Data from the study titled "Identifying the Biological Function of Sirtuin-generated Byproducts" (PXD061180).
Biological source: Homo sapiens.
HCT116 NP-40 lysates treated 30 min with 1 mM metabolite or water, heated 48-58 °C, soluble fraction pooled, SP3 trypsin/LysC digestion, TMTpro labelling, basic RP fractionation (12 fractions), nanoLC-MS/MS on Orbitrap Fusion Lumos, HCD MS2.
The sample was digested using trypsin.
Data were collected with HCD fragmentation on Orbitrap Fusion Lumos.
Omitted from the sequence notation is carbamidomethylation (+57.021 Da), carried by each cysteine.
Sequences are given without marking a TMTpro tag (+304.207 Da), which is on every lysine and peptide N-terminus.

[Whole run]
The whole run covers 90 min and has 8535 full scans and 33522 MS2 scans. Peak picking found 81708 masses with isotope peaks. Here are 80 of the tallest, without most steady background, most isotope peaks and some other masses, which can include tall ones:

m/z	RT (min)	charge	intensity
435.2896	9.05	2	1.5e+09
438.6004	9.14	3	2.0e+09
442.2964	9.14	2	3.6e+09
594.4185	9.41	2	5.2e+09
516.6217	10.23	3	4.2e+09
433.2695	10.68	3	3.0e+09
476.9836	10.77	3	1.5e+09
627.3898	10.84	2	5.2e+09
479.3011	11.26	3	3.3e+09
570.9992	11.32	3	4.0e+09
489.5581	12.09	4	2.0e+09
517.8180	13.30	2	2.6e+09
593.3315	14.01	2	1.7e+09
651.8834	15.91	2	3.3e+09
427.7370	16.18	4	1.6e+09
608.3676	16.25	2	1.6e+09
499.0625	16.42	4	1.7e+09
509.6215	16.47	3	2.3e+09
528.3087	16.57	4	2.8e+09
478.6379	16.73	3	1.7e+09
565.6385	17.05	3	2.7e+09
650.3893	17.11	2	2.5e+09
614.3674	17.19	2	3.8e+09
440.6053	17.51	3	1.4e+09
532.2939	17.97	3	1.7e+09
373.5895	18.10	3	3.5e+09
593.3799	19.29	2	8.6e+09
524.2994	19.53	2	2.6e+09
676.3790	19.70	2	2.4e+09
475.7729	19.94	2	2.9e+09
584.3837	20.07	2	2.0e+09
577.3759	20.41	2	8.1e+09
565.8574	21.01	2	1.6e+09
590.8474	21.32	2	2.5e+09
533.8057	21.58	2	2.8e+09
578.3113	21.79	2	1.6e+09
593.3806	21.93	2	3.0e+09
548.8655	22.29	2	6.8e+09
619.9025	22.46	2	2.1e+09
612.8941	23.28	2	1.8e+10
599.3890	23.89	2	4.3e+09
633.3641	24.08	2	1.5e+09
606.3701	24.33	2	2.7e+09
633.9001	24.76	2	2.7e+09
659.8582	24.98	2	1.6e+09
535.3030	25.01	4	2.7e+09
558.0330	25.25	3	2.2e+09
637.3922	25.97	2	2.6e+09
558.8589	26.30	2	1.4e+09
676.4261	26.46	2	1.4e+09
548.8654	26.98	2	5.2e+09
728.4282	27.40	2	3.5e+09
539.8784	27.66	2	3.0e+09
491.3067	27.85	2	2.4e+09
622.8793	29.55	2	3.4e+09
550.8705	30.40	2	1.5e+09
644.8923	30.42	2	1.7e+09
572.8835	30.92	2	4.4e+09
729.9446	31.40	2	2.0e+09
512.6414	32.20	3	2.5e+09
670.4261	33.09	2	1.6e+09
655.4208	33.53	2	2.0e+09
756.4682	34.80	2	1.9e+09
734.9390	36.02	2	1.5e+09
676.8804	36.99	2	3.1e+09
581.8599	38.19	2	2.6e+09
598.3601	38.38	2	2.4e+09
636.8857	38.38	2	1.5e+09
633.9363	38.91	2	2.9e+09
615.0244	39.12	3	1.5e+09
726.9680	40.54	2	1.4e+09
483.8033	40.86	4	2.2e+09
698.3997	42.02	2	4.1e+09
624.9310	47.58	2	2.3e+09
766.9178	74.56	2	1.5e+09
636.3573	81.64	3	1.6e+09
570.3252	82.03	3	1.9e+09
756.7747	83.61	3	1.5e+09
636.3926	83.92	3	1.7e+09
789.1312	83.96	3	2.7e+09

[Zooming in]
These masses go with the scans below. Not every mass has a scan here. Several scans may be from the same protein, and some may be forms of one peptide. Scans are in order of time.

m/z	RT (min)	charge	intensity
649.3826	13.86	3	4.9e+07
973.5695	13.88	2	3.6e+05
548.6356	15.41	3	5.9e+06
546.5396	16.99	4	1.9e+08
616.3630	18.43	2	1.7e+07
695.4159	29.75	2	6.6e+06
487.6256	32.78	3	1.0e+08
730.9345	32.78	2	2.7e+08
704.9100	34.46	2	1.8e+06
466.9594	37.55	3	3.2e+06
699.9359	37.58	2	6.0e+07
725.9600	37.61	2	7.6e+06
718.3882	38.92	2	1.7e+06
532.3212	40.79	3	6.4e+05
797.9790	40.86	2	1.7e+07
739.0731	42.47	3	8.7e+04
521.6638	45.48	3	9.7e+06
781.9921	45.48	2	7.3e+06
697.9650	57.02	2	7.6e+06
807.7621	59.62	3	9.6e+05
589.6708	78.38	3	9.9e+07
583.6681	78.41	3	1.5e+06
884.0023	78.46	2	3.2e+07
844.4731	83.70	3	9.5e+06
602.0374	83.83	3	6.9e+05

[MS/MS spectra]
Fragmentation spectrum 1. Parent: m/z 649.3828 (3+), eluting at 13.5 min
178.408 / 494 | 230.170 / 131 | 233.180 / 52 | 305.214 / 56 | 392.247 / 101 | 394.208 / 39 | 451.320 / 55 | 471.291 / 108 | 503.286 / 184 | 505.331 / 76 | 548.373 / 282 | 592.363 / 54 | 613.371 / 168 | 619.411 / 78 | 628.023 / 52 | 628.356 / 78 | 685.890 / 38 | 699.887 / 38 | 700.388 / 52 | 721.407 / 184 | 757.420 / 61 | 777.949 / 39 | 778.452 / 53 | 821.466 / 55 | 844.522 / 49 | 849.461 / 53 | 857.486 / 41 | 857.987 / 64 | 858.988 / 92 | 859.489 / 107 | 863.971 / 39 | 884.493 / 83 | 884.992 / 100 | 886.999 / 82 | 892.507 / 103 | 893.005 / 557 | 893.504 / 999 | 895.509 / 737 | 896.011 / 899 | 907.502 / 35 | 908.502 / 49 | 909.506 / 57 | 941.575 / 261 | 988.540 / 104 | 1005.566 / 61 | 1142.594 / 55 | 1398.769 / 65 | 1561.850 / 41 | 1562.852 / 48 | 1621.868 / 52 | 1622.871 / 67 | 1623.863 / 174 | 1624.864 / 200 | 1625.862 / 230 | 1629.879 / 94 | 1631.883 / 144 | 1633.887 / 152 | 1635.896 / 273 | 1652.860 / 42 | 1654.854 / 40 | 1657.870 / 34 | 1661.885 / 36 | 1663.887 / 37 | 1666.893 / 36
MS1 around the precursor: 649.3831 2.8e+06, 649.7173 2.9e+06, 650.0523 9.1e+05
Candidate: SISEQRPPQAPK [0.99]
Source protein: NHS-like protein 3 (NHSL3, Q9P206)
Annotated peaks:
cleaved tag	305.214
b1	392.247
internal PPQA	394.208
y1	451.320
y6^2+	471.291
b6^2+	503.286
b2	505.331
y2	548.373
b3	592.363
y8^2+	613.371
y3	619.411
b10^2+	699.887
b10^2+ isotope	700.388
b4	721.407
y11^2+	777.949
y11^2+ isotope	778.452
a5	821.466
y5	844.522
b5	849.461
y6	941.575
b6-NH3	988.540
b6	1005.566
b10	1398.769

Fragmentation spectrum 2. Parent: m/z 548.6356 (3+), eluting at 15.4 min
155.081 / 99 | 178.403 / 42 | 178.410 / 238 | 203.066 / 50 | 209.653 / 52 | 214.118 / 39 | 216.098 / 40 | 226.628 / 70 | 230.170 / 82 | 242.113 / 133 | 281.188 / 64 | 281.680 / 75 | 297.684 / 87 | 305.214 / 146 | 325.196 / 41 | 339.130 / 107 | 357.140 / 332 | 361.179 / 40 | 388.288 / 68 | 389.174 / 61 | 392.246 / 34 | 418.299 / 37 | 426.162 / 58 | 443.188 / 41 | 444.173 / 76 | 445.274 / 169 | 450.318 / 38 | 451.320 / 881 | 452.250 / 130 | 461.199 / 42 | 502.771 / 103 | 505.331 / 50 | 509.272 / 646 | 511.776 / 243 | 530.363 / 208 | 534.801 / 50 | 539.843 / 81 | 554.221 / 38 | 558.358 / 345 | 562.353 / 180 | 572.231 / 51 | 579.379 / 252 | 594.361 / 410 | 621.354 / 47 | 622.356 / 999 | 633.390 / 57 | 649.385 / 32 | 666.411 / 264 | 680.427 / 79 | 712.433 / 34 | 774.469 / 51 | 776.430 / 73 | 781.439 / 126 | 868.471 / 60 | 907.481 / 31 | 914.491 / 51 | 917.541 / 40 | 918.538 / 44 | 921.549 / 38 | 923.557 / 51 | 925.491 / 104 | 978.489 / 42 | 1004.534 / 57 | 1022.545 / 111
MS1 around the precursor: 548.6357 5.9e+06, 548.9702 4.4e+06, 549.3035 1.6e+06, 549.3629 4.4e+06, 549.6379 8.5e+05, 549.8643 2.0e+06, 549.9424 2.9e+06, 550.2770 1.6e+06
Candidate: M[Oxidation]GLPGSDSQK [0.99]
Source protein: NHS-like protein 3 (NHSL3, Q9P206)
Annotated peaks:
internal PG	155.081
internal SD	203.066
internal SQ	216.098
internal PGS	242.113
y2-NH3^2+	281.680
cleaved tag	305.214
y3-NH3^2+	325.196
internal PGSD	357.140
internal PGSDS	444.173
b2-CH4SO	445.274
y1	451.320
b1	452.250
y7-H2O^2+	502.771
b2	509.272
y7^2+	511.776
b3-CH4SO	558.358
y2-NH3	562.353
internal PGSDSQ	572.231
y2	579.379
a3	594.361
b3	622.356
y3-NH3	649.385
y3	666.411
b5-CH4SO	712.433
b5	776.430
y4	781.439
y5	868.471
y6-H2O	907.481
b7-CH4SO	914.491
y6	925.491
b7	978.489
y7-H2O	1004.534
y7	1022.545

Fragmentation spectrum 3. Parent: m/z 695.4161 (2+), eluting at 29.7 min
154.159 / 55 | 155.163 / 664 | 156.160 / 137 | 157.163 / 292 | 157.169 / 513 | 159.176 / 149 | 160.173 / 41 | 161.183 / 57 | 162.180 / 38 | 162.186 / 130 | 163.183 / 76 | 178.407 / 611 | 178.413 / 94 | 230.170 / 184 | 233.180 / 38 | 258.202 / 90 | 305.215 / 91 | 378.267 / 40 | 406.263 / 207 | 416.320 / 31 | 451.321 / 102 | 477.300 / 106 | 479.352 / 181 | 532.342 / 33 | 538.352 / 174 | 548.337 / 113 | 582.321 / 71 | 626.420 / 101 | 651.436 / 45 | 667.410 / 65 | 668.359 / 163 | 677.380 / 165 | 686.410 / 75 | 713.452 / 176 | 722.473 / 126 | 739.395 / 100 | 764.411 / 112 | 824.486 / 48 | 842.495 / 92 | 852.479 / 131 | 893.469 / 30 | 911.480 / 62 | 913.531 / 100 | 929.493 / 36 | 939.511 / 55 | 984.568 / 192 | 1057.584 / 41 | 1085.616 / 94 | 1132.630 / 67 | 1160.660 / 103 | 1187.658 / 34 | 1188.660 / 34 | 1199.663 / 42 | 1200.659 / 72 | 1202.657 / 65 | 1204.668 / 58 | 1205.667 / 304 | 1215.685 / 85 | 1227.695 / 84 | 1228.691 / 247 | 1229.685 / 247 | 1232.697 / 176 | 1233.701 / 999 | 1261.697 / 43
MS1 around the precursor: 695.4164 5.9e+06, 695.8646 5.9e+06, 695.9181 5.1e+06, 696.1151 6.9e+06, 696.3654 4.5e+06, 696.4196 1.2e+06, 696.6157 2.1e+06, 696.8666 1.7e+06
Candidate: TFDAISK [0.95]
Source protein: Small ribosomal subunit protein uS5 (RPS2, P15880)
Annotated peaks:
cleaved tag	305.215
a1	378.267
b1	406.263
y1	451.321
y2	538.352
y3	651.436
b3	668.359
precursor-H2O^2+	686.410
y4	722.473
b4	739.395
a5	824.486
b5	852.479
b6	939.511
y6	984.568

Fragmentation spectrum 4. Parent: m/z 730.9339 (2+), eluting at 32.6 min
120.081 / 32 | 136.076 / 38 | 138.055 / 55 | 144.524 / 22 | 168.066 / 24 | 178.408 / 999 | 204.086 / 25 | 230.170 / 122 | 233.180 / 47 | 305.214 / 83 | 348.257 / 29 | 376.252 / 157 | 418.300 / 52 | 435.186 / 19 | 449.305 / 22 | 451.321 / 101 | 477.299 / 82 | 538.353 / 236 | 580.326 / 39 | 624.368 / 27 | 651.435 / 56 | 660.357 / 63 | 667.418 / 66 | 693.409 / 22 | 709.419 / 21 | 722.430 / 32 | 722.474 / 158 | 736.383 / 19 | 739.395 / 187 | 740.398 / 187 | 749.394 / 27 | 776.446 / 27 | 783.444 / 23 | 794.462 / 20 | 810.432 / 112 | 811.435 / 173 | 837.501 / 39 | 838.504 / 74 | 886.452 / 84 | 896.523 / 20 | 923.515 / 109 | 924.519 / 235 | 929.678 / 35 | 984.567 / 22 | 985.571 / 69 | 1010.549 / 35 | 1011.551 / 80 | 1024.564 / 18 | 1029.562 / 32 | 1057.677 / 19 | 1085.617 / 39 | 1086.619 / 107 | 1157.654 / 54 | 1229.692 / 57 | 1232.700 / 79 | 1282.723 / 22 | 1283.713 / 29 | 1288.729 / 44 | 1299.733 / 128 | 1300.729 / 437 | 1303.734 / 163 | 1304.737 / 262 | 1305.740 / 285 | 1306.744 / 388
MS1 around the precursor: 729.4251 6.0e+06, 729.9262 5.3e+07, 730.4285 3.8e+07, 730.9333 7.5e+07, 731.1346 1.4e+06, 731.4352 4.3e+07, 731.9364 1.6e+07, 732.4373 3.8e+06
Compared with scan 3, the neutral mass is about 71.04 Da heavier. Shared peaks include that scan's y1, y2, y3, y4 and y6. Shifted by that mass: that scan's b1 to 477.299 (b2 here), b3 to 739.395 (b4 here), b4 to 810.432 (b5 here), b5 to 923.515 (b6 here), b6 to 1010.549 (b7 here).
Candidate: ATFDAISK [0.99]
Source protein: Small ribosomal subunit protein uS5 (RPS2, P15880)
Annotated peaks:
imm. F	120.081
cleaved tag	305.214
a1	348.257
b1	376.252
internal TFDA	435.186
a2	449.305
y1	451.321
b2	477.299
y2	538.353
b3	624.368
y3	651.435
y4	722.474
b4	739.395
b5	810.432
y5	837.501
b6	923.515
y6	984.567
b7	1010.549
y7	1085.617

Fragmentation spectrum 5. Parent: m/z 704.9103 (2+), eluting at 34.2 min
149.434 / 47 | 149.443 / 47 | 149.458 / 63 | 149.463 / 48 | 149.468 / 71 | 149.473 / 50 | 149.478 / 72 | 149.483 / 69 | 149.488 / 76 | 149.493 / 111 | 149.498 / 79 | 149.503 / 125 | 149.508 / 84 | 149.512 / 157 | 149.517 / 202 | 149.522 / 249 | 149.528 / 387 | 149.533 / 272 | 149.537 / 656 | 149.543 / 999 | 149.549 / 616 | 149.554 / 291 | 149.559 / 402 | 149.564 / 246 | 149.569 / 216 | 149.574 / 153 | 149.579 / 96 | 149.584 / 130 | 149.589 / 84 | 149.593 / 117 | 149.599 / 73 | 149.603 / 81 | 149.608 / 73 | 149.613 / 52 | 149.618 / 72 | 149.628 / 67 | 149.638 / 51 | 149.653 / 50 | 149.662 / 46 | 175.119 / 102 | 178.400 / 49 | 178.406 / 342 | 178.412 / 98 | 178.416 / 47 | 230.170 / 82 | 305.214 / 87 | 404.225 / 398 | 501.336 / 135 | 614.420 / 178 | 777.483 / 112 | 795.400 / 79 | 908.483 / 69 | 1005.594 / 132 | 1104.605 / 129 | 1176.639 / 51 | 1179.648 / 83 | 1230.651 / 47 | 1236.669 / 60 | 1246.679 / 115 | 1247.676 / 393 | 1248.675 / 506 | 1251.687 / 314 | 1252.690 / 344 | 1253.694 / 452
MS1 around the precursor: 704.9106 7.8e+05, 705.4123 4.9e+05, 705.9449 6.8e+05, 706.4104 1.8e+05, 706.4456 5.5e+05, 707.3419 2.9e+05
Candidate: PVIYIDQTR [0.60]
Source protein: Amine oxidase [flavin-containing] B (MAOB, P27338), if the peptide is right
Annotated peaks:
y1	175.119
cleaved tag	305.214
y3	404.225
b2	501.336
b3	614.420
b4	777.483
y6	795.400
y7	908.483
b6	1005.594

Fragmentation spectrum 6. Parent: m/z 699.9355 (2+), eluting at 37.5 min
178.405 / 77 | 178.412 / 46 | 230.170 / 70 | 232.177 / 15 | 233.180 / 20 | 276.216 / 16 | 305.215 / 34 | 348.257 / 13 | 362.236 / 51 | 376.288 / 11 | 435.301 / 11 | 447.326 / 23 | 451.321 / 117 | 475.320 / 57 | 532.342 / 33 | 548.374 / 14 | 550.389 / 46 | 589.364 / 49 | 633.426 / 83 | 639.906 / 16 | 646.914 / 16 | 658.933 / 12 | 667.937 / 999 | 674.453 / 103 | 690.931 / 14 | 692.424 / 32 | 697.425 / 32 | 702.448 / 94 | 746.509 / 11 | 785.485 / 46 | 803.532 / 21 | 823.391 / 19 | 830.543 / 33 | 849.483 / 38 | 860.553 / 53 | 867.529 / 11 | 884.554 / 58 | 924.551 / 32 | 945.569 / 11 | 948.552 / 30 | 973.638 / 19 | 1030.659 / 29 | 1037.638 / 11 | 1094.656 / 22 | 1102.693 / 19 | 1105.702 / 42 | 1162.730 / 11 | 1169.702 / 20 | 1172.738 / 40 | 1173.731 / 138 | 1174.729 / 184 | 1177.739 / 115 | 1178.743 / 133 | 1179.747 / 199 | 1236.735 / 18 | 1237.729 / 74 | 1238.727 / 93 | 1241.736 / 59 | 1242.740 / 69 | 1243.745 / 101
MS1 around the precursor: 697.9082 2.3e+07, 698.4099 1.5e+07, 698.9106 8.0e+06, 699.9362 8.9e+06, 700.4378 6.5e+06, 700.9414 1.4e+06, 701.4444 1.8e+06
Candidate: GLGGIM[Oxidation]VK [0.99]
Source protein: Metastasis-associated protein MTA2 (MTA2, O94776)
Annotated peaks:
cleaved tag	305.215
b1	362.236
a2	447.326
y1	451.321
b2	475.320
b3	532.342
y2	550.389
b4	589.364
y3-CH4SO	633.426
precursor-CH4SO^2+	667.937
a5	674.453
precursor-H2O^2+	690.931
y3	697.425
b5	702.448
y4-CH4SO	746.509
b6-CH4SO	785.485
y5-CH4SO	803.532
b6	849.483
y6-CH4SO	860.553
y5	867.529
b7-CH4SO	884.554
y6	924.551
b7	948.552
y7-CH4SO	973.638
y7	1037.638

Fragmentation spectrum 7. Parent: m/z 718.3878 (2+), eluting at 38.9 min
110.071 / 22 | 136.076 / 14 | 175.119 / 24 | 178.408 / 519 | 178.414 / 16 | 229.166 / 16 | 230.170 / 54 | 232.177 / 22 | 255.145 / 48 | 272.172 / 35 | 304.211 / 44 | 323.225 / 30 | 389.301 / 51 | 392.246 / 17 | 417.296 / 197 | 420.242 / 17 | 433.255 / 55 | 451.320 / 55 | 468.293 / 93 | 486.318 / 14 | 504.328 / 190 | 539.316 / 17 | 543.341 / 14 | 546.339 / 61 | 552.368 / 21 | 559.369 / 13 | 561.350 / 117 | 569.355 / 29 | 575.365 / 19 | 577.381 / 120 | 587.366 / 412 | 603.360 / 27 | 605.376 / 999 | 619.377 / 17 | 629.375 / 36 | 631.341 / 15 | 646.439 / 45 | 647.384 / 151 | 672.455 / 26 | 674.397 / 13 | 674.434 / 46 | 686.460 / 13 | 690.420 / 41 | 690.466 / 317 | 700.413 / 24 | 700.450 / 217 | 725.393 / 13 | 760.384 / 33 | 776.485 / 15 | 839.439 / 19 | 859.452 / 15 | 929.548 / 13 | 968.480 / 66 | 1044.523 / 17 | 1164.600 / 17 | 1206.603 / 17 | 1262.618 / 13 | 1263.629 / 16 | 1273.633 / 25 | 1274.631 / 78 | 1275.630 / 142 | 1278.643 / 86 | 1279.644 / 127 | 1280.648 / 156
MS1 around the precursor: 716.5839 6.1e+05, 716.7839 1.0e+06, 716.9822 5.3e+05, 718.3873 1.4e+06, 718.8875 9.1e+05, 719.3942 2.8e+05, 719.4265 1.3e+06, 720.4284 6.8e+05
Candidate: SFWNEPVPR [0.90]
Source protein: Protein NipSnap homolog 2 (NIPSNAP2, O75323)
Annotated peaks:
y1	175.119
y2-NH3	255.145
y2	272.172
b1	392.246
y4	468.293
b2	539.316
b3	725.393
b4	839.439
b5	968.480
y8	1044.523
b7	1164.600

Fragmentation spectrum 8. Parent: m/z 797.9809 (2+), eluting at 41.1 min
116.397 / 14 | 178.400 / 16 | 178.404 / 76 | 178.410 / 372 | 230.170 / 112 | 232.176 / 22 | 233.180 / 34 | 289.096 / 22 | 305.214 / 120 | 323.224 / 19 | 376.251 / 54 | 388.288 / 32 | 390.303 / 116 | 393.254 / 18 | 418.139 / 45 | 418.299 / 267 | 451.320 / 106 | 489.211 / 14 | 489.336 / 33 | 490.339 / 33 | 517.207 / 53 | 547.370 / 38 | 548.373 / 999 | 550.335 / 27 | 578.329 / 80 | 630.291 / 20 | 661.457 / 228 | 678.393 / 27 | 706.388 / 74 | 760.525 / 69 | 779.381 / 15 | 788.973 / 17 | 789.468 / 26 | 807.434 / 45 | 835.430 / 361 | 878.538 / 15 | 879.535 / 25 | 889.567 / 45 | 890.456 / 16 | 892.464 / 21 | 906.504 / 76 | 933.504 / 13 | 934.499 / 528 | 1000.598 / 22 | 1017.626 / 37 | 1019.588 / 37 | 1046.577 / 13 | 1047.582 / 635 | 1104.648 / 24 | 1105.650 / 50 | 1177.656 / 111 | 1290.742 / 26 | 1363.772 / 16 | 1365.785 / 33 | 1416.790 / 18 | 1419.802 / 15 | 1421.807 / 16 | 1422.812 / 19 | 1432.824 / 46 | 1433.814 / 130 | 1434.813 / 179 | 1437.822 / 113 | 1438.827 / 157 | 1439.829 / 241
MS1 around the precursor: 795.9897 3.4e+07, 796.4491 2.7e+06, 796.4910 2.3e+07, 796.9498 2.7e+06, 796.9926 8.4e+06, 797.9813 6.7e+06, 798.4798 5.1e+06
Candidate: ICQEVLPK [0.99]
Source protein: Protein NipSnap homolog 2 (NIPSNAP2, O75323)
Annotated peaks:
internal CQ	289.096
cleaved tag	305.214
a1	390.303
internal CQE	418.139
b1	418.299
y1	451.320
internal CQEV	517.207
y2	548.373
a2	550.335
b2	578.329
y3	661.457
a3	678.393
b3	706.388
y4	760.525
precursor-H2O^2+	788.973
precursor-NH3^2+	789.468
a4	807.434
b4	835.430
y5	889.567
a5	906.504
b5	934.499
y6-NH3	1000.598
y6	1017.626
a6	1019.588
b6	1047.582
y7	1177.656

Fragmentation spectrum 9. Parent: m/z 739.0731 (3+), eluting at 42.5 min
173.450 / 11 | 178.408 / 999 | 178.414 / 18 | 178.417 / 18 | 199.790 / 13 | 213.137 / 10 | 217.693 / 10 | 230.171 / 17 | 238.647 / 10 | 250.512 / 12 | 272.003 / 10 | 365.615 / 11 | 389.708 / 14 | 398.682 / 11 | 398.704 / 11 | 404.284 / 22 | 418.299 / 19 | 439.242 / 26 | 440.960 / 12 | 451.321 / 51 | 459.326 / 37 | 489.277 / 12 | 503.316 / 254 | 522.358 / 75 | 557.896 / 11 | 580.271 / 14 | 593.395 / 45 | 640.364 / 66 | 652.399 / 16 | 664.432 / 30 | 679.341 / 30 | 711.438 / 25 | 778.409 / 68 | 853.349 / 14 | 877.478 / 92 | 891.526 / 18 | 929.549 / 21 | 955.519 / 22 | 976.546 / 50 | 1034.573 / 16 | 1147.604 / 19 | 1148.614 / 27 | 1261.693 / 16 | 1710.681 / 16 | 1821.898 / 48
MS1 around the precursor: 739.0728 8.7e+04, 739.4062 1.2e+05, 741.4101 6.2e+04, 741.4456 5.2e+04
Candidate: CDVVVVGGGISGM[Oxidation]AAAK [0.99]
Source protein: Amine oxidase [flavin-containing] B (MAOB, P27338)
Annotated peaks:
y1	451.321
y2	522.358
b2	580.271
y3	593.395
y4	664.432
b3	679.341
b4	778.409
b5	877.478
y7-CH4SO	891.526
y7	955.519
b6	976.546
b9	1147.604
b9 isotope	1148.614

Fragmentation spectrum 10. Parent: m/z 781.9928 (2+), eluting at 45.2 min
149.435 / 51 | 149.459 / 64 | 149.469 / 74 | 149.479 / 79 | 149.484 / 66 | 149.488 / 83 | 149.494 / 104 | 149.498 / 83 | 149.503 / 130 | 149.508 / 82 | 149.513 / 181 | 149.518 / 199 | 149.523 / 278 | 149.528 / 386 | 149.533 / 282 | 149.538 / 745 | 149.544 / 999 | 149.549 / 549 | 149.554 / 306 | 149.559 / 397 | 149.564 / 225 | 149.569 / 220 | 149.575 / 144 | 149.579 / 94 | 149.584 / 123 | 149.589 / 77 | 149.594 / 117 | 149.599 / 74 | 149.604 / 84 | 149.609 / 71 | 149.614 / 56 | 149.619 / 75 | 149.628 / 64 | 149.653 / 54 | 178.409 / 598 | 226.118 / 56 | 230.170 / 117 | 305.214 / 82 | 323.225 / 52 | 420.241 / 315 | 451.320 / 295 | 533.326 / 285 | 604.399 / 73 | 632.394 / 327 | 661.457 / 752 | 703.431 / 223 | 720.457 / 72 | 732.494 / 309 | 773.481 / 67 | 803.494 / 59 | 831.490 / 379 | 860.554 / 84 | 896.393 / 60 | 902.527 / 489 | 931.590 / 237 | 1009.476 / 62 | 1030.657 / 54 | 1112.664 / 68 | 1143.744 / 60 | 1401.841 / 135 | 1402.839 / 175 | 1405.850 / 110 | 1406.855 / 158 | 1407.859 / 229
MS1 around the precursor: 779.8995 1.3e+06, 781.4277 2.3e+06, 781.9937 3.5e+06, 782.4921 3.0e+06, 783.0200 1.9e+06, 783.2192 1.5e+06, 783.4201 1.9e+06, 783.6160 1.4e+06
Candidate: DLVAQAPLK [0.99]
Source protein: Metastasis-associated protein MTA2 (MTA2, O94776)
Annotated peaks:
cleaved tag	305.214
b1	420.241
y1	451.320
b2	533.326
a3	604.399
b3	632.394
y3	661.457
b4	703.431
y4	732.494
precursor-NH3^2+	773.481
a5	803.494
b5	831.490
y5	860.554
b6	902.527
y6	931.590
y7	1030.657
b8	1112.664
y8	1143.744

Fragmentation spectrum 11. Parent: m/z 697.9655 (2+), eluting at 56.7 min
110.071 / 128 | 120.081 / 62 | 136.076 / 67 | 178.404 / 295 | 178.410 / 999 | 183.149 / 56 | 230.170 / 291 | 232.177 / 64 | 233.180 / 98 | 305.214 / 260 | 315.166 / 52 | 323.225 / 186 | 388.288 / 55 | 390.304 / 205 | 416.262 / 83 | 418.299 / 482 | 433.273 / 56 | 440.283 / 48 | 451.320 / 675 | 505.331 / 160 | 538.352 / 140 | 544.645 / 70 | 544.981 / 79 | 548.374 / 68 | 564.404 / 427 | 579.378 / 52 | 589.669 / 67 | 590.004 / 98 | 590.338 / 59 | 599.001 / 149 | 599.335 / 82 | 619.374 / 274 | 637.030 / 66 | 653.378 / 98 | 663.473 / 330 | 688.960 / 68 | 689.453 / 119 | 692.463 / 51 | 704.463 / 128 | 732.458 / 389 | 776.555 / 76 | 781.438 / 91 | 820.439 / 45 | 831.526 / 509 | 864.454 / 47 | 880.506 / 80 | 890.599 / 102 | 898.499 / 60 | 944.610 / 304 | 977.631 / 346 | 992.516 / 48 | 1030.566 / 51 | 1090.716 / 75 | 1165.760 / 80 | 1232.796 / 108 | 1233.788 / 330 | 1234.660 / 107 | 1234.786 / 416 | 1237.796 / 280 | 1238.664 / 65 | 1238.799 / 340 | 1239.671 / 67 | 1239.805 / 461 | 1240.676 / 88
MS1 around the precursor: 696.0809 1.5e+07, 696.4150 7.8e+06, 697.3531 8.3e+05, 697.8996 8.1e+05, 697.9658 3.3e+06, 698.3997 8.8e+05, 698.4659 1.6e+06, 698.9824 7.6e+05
Candidate: LSNIVLK [0.50] / ISNIVIK [0.50]
Source protein: Condensin-2 complex subunit D3 (NCAPD3, P42695) (or a close relative)
Annotated peaks for the first candidate:
cleaved tag	305.214
internal SNI	315.166
a1	390.304
b1	418.299
internal NIVL	440.283
y1	451.320
b2	505.331
y2	564.404
b3	619.374
y3	663.473
precursor-H2O^2+	688.960
precursor-NH3^2+	689.453
a4	704.463
b4	732.458
y4	776.555
b5	831.526
y5	890.599
b6	944.610
y6	977.631

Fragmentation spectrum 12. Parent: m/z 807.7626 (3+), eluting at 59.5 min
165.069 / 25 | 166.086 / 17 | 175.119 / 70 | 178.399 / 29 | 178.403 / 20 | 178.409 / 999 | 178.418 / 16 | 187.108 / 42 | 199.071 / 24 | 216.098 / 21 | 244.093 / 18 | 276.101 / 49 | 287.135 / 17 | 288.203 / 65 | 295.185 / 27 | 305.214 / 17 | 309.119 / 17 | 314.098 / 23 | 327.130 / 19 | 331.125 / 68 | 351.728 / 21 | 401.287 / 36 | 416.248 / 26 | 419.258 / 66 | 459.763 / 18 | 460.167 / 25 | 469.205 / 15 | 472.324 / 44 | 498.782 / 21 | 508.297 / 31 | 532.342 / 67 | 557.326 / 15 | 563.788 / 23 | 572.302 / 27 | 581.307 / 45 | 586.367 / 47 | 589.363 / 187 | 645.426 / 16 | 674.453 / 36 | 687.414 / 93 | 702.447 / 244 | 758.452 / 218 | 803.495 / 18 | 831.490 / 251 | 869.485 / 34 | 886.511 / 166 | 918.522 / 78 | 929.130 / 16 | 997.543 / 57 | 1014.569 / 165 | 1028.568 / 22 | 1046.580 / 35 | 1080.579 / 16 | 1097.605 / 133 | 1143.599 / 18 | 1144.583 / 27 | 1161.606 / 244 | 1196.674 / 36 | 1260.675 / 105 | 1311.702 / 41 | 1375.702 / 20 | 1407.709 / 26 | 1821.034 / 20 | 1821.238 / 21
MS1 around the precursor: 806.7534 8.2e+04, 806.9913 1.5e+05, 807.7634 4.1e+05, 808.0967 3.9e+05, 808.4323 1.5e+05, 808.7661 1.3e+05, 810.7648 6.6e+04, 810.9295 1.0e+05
Candidate: NLGIESQDVM[Oxidation]QQATNAILR [0.99]
Source protein: Probable ATP-dependent RNA helicase DDX46 (DDX46, Q7L014)
Annotated peaks:
y1	175.119
internal SQ	216.098
internal QD	244.093
internal M[Oxidation]Q	276.101
internal ATN	287.135
y2	288.203
cleaved tag	305.214
internal SQD	331.125
y3	401.287
b1	419.258
internal ESQD	460.167
y4	472.324
y9-H2O^2+	498.782
b2	532.342
y10-H2O^2+	572.302
y10^2+	581.307
y5	586.367
b3	589.363
a4	674.453
y6	687.414
b4	702.447
y7	758.452
a5	803.495
b5	831.490
y8-NH3	869.485
y8	886.511
b6	918.522
y9-NH3	997.543
y9	1014.569
b7-H2O	1028.568
b7	1046.580
y10-CH4SO	1097.605
b8-H2O	1143.599
b8-NH3	1144.583
b8	1161.606
y11-CH4SO	1196.674
b9	1260.675
y12-CH4SO	1311.702
y12	1375.702
b10	1407.709

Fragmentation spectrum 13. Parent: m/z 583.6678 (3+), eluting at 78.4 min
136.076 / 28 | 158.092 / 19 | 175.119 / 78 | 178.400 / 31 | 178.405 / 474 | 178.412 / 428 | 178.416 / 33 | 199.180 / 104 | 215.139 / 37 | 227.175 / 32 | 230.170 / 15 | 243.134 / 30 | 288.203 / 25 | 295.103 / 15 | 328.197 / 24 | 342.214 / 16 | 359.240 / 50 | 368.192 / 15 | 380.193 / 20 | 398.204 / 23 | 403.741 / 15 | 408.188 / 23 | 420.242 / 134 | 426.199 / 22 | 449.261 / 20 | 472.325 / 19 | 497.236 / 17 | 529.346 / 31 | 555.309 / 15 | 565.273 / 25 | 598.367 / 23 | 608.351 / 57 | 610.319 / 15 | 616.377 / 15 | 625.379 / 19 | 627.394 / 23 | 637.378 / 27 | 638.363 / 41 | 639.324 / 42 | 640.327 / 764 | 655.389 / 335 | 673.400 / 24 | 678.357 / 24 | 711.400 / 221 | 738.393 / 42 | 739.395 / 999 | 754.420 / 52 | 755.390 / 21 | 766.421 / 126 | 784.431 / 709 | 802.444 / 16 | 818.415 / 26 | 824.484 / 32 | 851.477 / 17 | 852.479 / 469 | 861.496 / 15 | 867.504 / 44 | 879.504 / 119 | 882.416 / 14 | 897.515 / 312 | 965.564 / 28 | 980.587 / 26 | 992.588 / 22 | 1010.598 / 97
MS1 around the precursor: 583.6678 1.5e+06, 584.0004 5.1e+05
Candidate: unidentified

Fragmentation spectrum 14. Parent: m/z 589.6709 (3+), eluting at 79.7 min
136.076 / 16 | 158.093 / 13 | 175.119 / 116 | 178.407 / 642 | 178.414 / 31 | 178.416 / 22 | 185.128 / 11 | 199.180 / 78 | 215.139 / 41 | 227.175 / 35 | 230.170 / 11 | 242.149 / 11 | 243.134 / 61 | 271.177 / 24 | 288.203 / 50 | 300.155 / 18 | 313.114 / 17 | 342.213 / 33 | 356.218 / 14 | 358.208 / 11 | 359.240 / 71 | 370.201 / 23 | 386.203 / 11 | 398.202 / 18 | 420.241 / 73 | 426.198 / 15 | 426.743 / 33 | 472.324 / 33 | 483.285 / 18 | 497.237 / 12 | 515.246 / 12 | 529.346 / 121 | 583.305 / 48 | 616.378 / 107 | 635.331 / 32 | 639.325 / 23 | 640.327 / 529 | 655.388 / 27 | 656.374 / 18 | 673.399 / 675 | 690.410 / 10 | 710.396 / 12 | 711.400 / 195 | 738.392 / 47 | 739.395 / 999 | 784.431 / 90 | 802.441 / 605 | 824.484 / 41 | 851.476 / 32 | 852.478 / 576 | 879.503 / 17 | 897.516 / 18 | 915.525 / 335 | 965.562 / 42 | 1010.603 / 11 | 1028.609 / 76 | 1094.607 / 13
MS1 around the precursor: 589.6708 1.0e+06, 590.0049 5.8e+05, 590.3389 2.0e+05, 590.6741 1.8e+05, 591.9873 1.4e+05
Candidate: DYGVLLEGSGLALR [0.99]
Source protein: Thioredoxin-dependent peroxide reductase, mitochondrial (PRDX3, P30048)
Annotated peaks:
imm. Y	136.076
y1-NH3	158.093
y1	175.119
internal LA	185.128
internal LL-CO	199.180
internal LE-CO	215.139
internal LL	227.175
internal GLA	242.149
internal LE	243.134
y2-NH3	271.177
y2	288.203
internal LEG	300.155
y3-NH3	342.213
internal LLE	356.218
y3	359.240
b1	420.241
y4	472.324
y5	529.346
b2	583.305
y6	616.378
b3	640.327
y7-H2O	655.388
y7-NH3	656.374
y7	673.399
a4	711.400
b4	739.395
y8-H2O	784.431
y8	802.441
a5	824.484
b5	852.478
y9-H2O	897.516
y9	915.525
b6	965.562
y10-H2O	1010.603
y10	1028.609
b7	1094.607

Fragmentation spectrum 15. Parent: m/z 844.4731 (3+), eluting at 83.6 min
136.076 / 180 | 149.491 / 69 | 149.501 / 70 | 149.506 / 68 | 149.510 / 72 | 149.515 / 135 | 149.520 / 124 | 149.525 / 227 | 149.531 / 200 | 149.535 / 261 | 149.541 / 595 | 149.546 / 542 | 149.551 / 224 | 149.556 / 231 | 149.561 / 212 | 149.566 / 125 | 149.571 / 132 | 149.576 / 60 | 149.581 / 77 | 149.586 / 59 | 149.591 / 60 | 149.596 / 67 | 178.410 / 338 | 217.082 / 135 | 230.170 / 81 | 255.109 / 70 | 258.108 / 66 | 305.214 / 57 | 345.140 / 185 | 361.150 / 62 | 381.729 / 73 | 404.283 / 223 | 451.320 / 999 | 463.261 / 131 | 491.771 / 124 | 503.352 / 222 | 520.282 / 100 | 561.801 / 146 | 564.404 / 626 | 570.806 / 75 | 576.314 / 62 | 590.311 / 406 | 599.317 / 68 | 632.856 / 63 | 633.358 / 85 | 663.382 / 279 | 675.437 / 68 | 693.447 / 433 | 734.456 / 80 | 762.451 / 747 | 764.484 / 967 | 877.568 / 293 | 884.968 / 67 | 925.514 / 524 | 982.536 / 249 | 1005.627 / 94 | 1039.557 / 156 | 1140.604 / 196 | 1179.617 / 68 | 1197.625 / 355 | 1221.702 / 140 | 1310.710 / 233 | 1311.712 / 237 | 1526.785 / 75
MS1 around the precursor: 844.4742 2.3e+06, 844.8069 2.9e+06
Candidate: VVCVYGGTGISEQIAELK [0.99]
Source protein: Probable ATP-dependent RNA helicase DDX46 (DDX46, Q7L014)
Annotated peaks:
imm. Y	136.076
internal SE	217.082
internal EQ	258.108
cleaved tag	305.214
internal SEQ	345.140
b1	404.283
y1	451.320
b2	503.352
y2	564.404
b3	663.382
y3-H2O	675.437
y3	693.447
a4	734.456
b4	762.451
y4	764.484
y5	877.568
b5	925.514
b6	982.536
y6	1005.627
b7	1039.557
b8	1140.604
b9-H2O	1179.617
b9	1197.625
y8	1221.702
b10	1310.710
b10 isotope	1311.712
b12	1526.785

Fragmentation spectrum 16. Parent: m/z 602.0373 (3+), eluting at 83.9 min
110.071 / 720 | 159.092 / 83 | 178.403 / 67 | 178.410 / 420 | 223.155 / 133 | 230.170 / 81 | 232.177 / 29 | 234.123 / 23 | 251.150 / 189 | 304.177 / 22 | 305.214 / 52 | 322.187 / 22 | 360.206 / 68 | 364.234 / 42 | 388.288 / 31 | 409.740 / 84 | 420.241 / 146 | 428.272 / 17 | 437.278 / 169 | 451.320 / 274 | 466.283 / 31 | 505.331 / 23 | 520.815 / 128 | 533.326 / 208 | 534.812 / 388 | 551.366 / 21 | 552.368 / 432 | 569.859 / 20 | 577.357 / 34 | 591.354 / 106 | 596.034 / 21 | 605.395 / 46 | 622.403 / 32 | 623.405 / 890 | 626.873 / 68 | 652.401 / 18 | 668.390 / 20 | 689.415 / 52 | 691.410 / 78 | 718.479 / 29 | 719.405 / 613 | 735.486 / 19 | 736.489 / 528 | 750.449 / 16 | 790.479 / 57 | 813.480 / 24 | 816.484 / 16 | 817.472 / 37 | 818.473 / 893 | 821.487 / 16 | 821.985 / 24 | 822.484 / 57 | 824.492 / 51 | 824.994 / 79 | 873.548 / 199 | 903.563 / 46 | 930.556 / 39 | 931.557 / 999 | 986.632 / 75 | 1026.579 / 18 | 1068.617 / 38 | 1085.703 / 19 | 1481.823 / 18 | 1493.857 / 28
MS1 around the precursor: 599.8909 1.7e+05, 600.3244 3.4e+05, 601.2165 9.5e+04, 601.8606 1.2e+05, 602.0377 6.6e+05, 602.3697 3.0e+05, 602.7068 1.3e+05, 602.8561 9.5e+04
Candidate: DLWVLHLATK [0.99]
Source protein: Kelch domain-containing protein 4 (KLHDC4, Q8TBB5)
Annotated peaks:
imm. H	110.071
imm. W	159.092
internal LH-CO	223.155
internal LH	251.150
cleaved tag	305.214
internal HLA	322.187
internal LHL	364.234
b1	420.241
y5-H2O^2+	428.272
y5^2+	437.278
y1	451.320
a2	505.331
b2	533.326
b6^2+	534.812
y2	552.368
b7^2+	591.354
precursor-H2O^3+	596.034
y3-H2O	605.395
y3	623.405
b8^2+	626.873
b9-H2O^2+	668.390
a3	691.410
y4-H2O	718.479
b3	719.405
y4	736.489
a4	790.479
b4	818.473
y5	873.548
a5	903.563
b5	931.557
y6	986.632
b6	1068.617
y7	1085.703

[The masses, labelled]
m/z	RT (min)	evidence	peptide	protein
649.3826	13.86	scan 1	SISEQRPPQAPK	NHSL3
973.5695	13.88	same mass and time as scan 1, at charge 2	SISEQRPPQAPK	NHSL3
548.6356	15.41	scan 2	M[Oxidation]GLPGSDSQK	NHSL3
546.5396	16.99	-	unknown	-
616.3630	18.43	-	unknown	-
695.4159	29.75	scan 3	TFDAISK	RPS2
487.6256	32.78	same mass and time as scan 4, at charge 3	ATFDAISK	RPS2
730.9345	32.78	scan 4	ATFDAISK	RPS2
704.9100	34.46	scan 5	PVIYIDQTR (uncertain)	MAOB, if the peptide is right
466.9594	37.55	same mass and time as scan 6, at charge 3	GLGGIM[Oxidation]VK	MTA2
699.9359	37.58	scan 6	GLGGIM[Oxidation]VK	MTA2
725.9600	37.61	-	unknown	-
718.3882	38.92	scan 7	SFWNEPVPR	NIPSNAP2
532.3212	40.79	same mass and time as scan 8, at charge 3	ICQEVLPK	NIPSNAP2
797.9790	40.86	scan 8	ICQEVLPK	NIPSNAP2
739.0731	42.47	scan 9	CDVVVVGGGISGM[Oxidation]AAAK	MAOB
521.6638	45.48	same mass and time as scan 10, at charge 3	DLVAQAPLK	MTA2
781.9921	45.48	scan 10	DLVAQAPLK	MTA2
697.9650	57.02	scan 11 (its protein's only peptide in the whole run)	LSNIVLK (I or L uncertain)	NCAPD3 (or a close relative) (rests on one peptide)
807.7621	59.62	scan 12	NLGIESQDVM[Oxidation]QQATNAILR	DDX46
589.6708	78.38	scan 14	DYGVLLEGSGLALR	PRDX3
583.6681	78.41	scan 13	unknown	-
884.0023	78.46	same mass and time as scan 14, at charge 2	DYGVLLEGSGLALR	PRDX3
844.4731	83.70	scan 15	VVCVYGGTGISEQIAELK	DDX46
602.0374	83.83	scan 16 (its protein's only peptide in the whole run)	DLWVLHLATK	KLHDC4 (rests on one peptide)

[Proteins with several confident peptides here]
- Scans 1 and 2: 2 peptides of NHS-like protein 3 (NHSL3, Q9P206). These scans cover residues 946-957 and 1023-1032 of its 1035 residues.
- Scans 3 and 4: 2 peptides of Small ribosomal subunit protein uS5 (RPS2, P15880). These scans cover residues 239-246 of its 293 residues.
- Scans 6 and 10: 2 peptides of Metastasis-associated protein MTA2 (MTA2, O94776). These scans cover residues 523-531 and 552-559 of its 668 residues.
- Scans 7 and 8: 2 peptides of Protein NipSnap homolog 2 (NIPSNAP2, O75323). These scans cover residues 92-99 and 173-181 of its 286 residues.
- Scans 12 and 15: 2 peptides of Probable ATP-dependent RNA helicase DDX46 (DDX46, Q7L014). These scans cover residues 476-493 and 864-882 of its 1031 residues.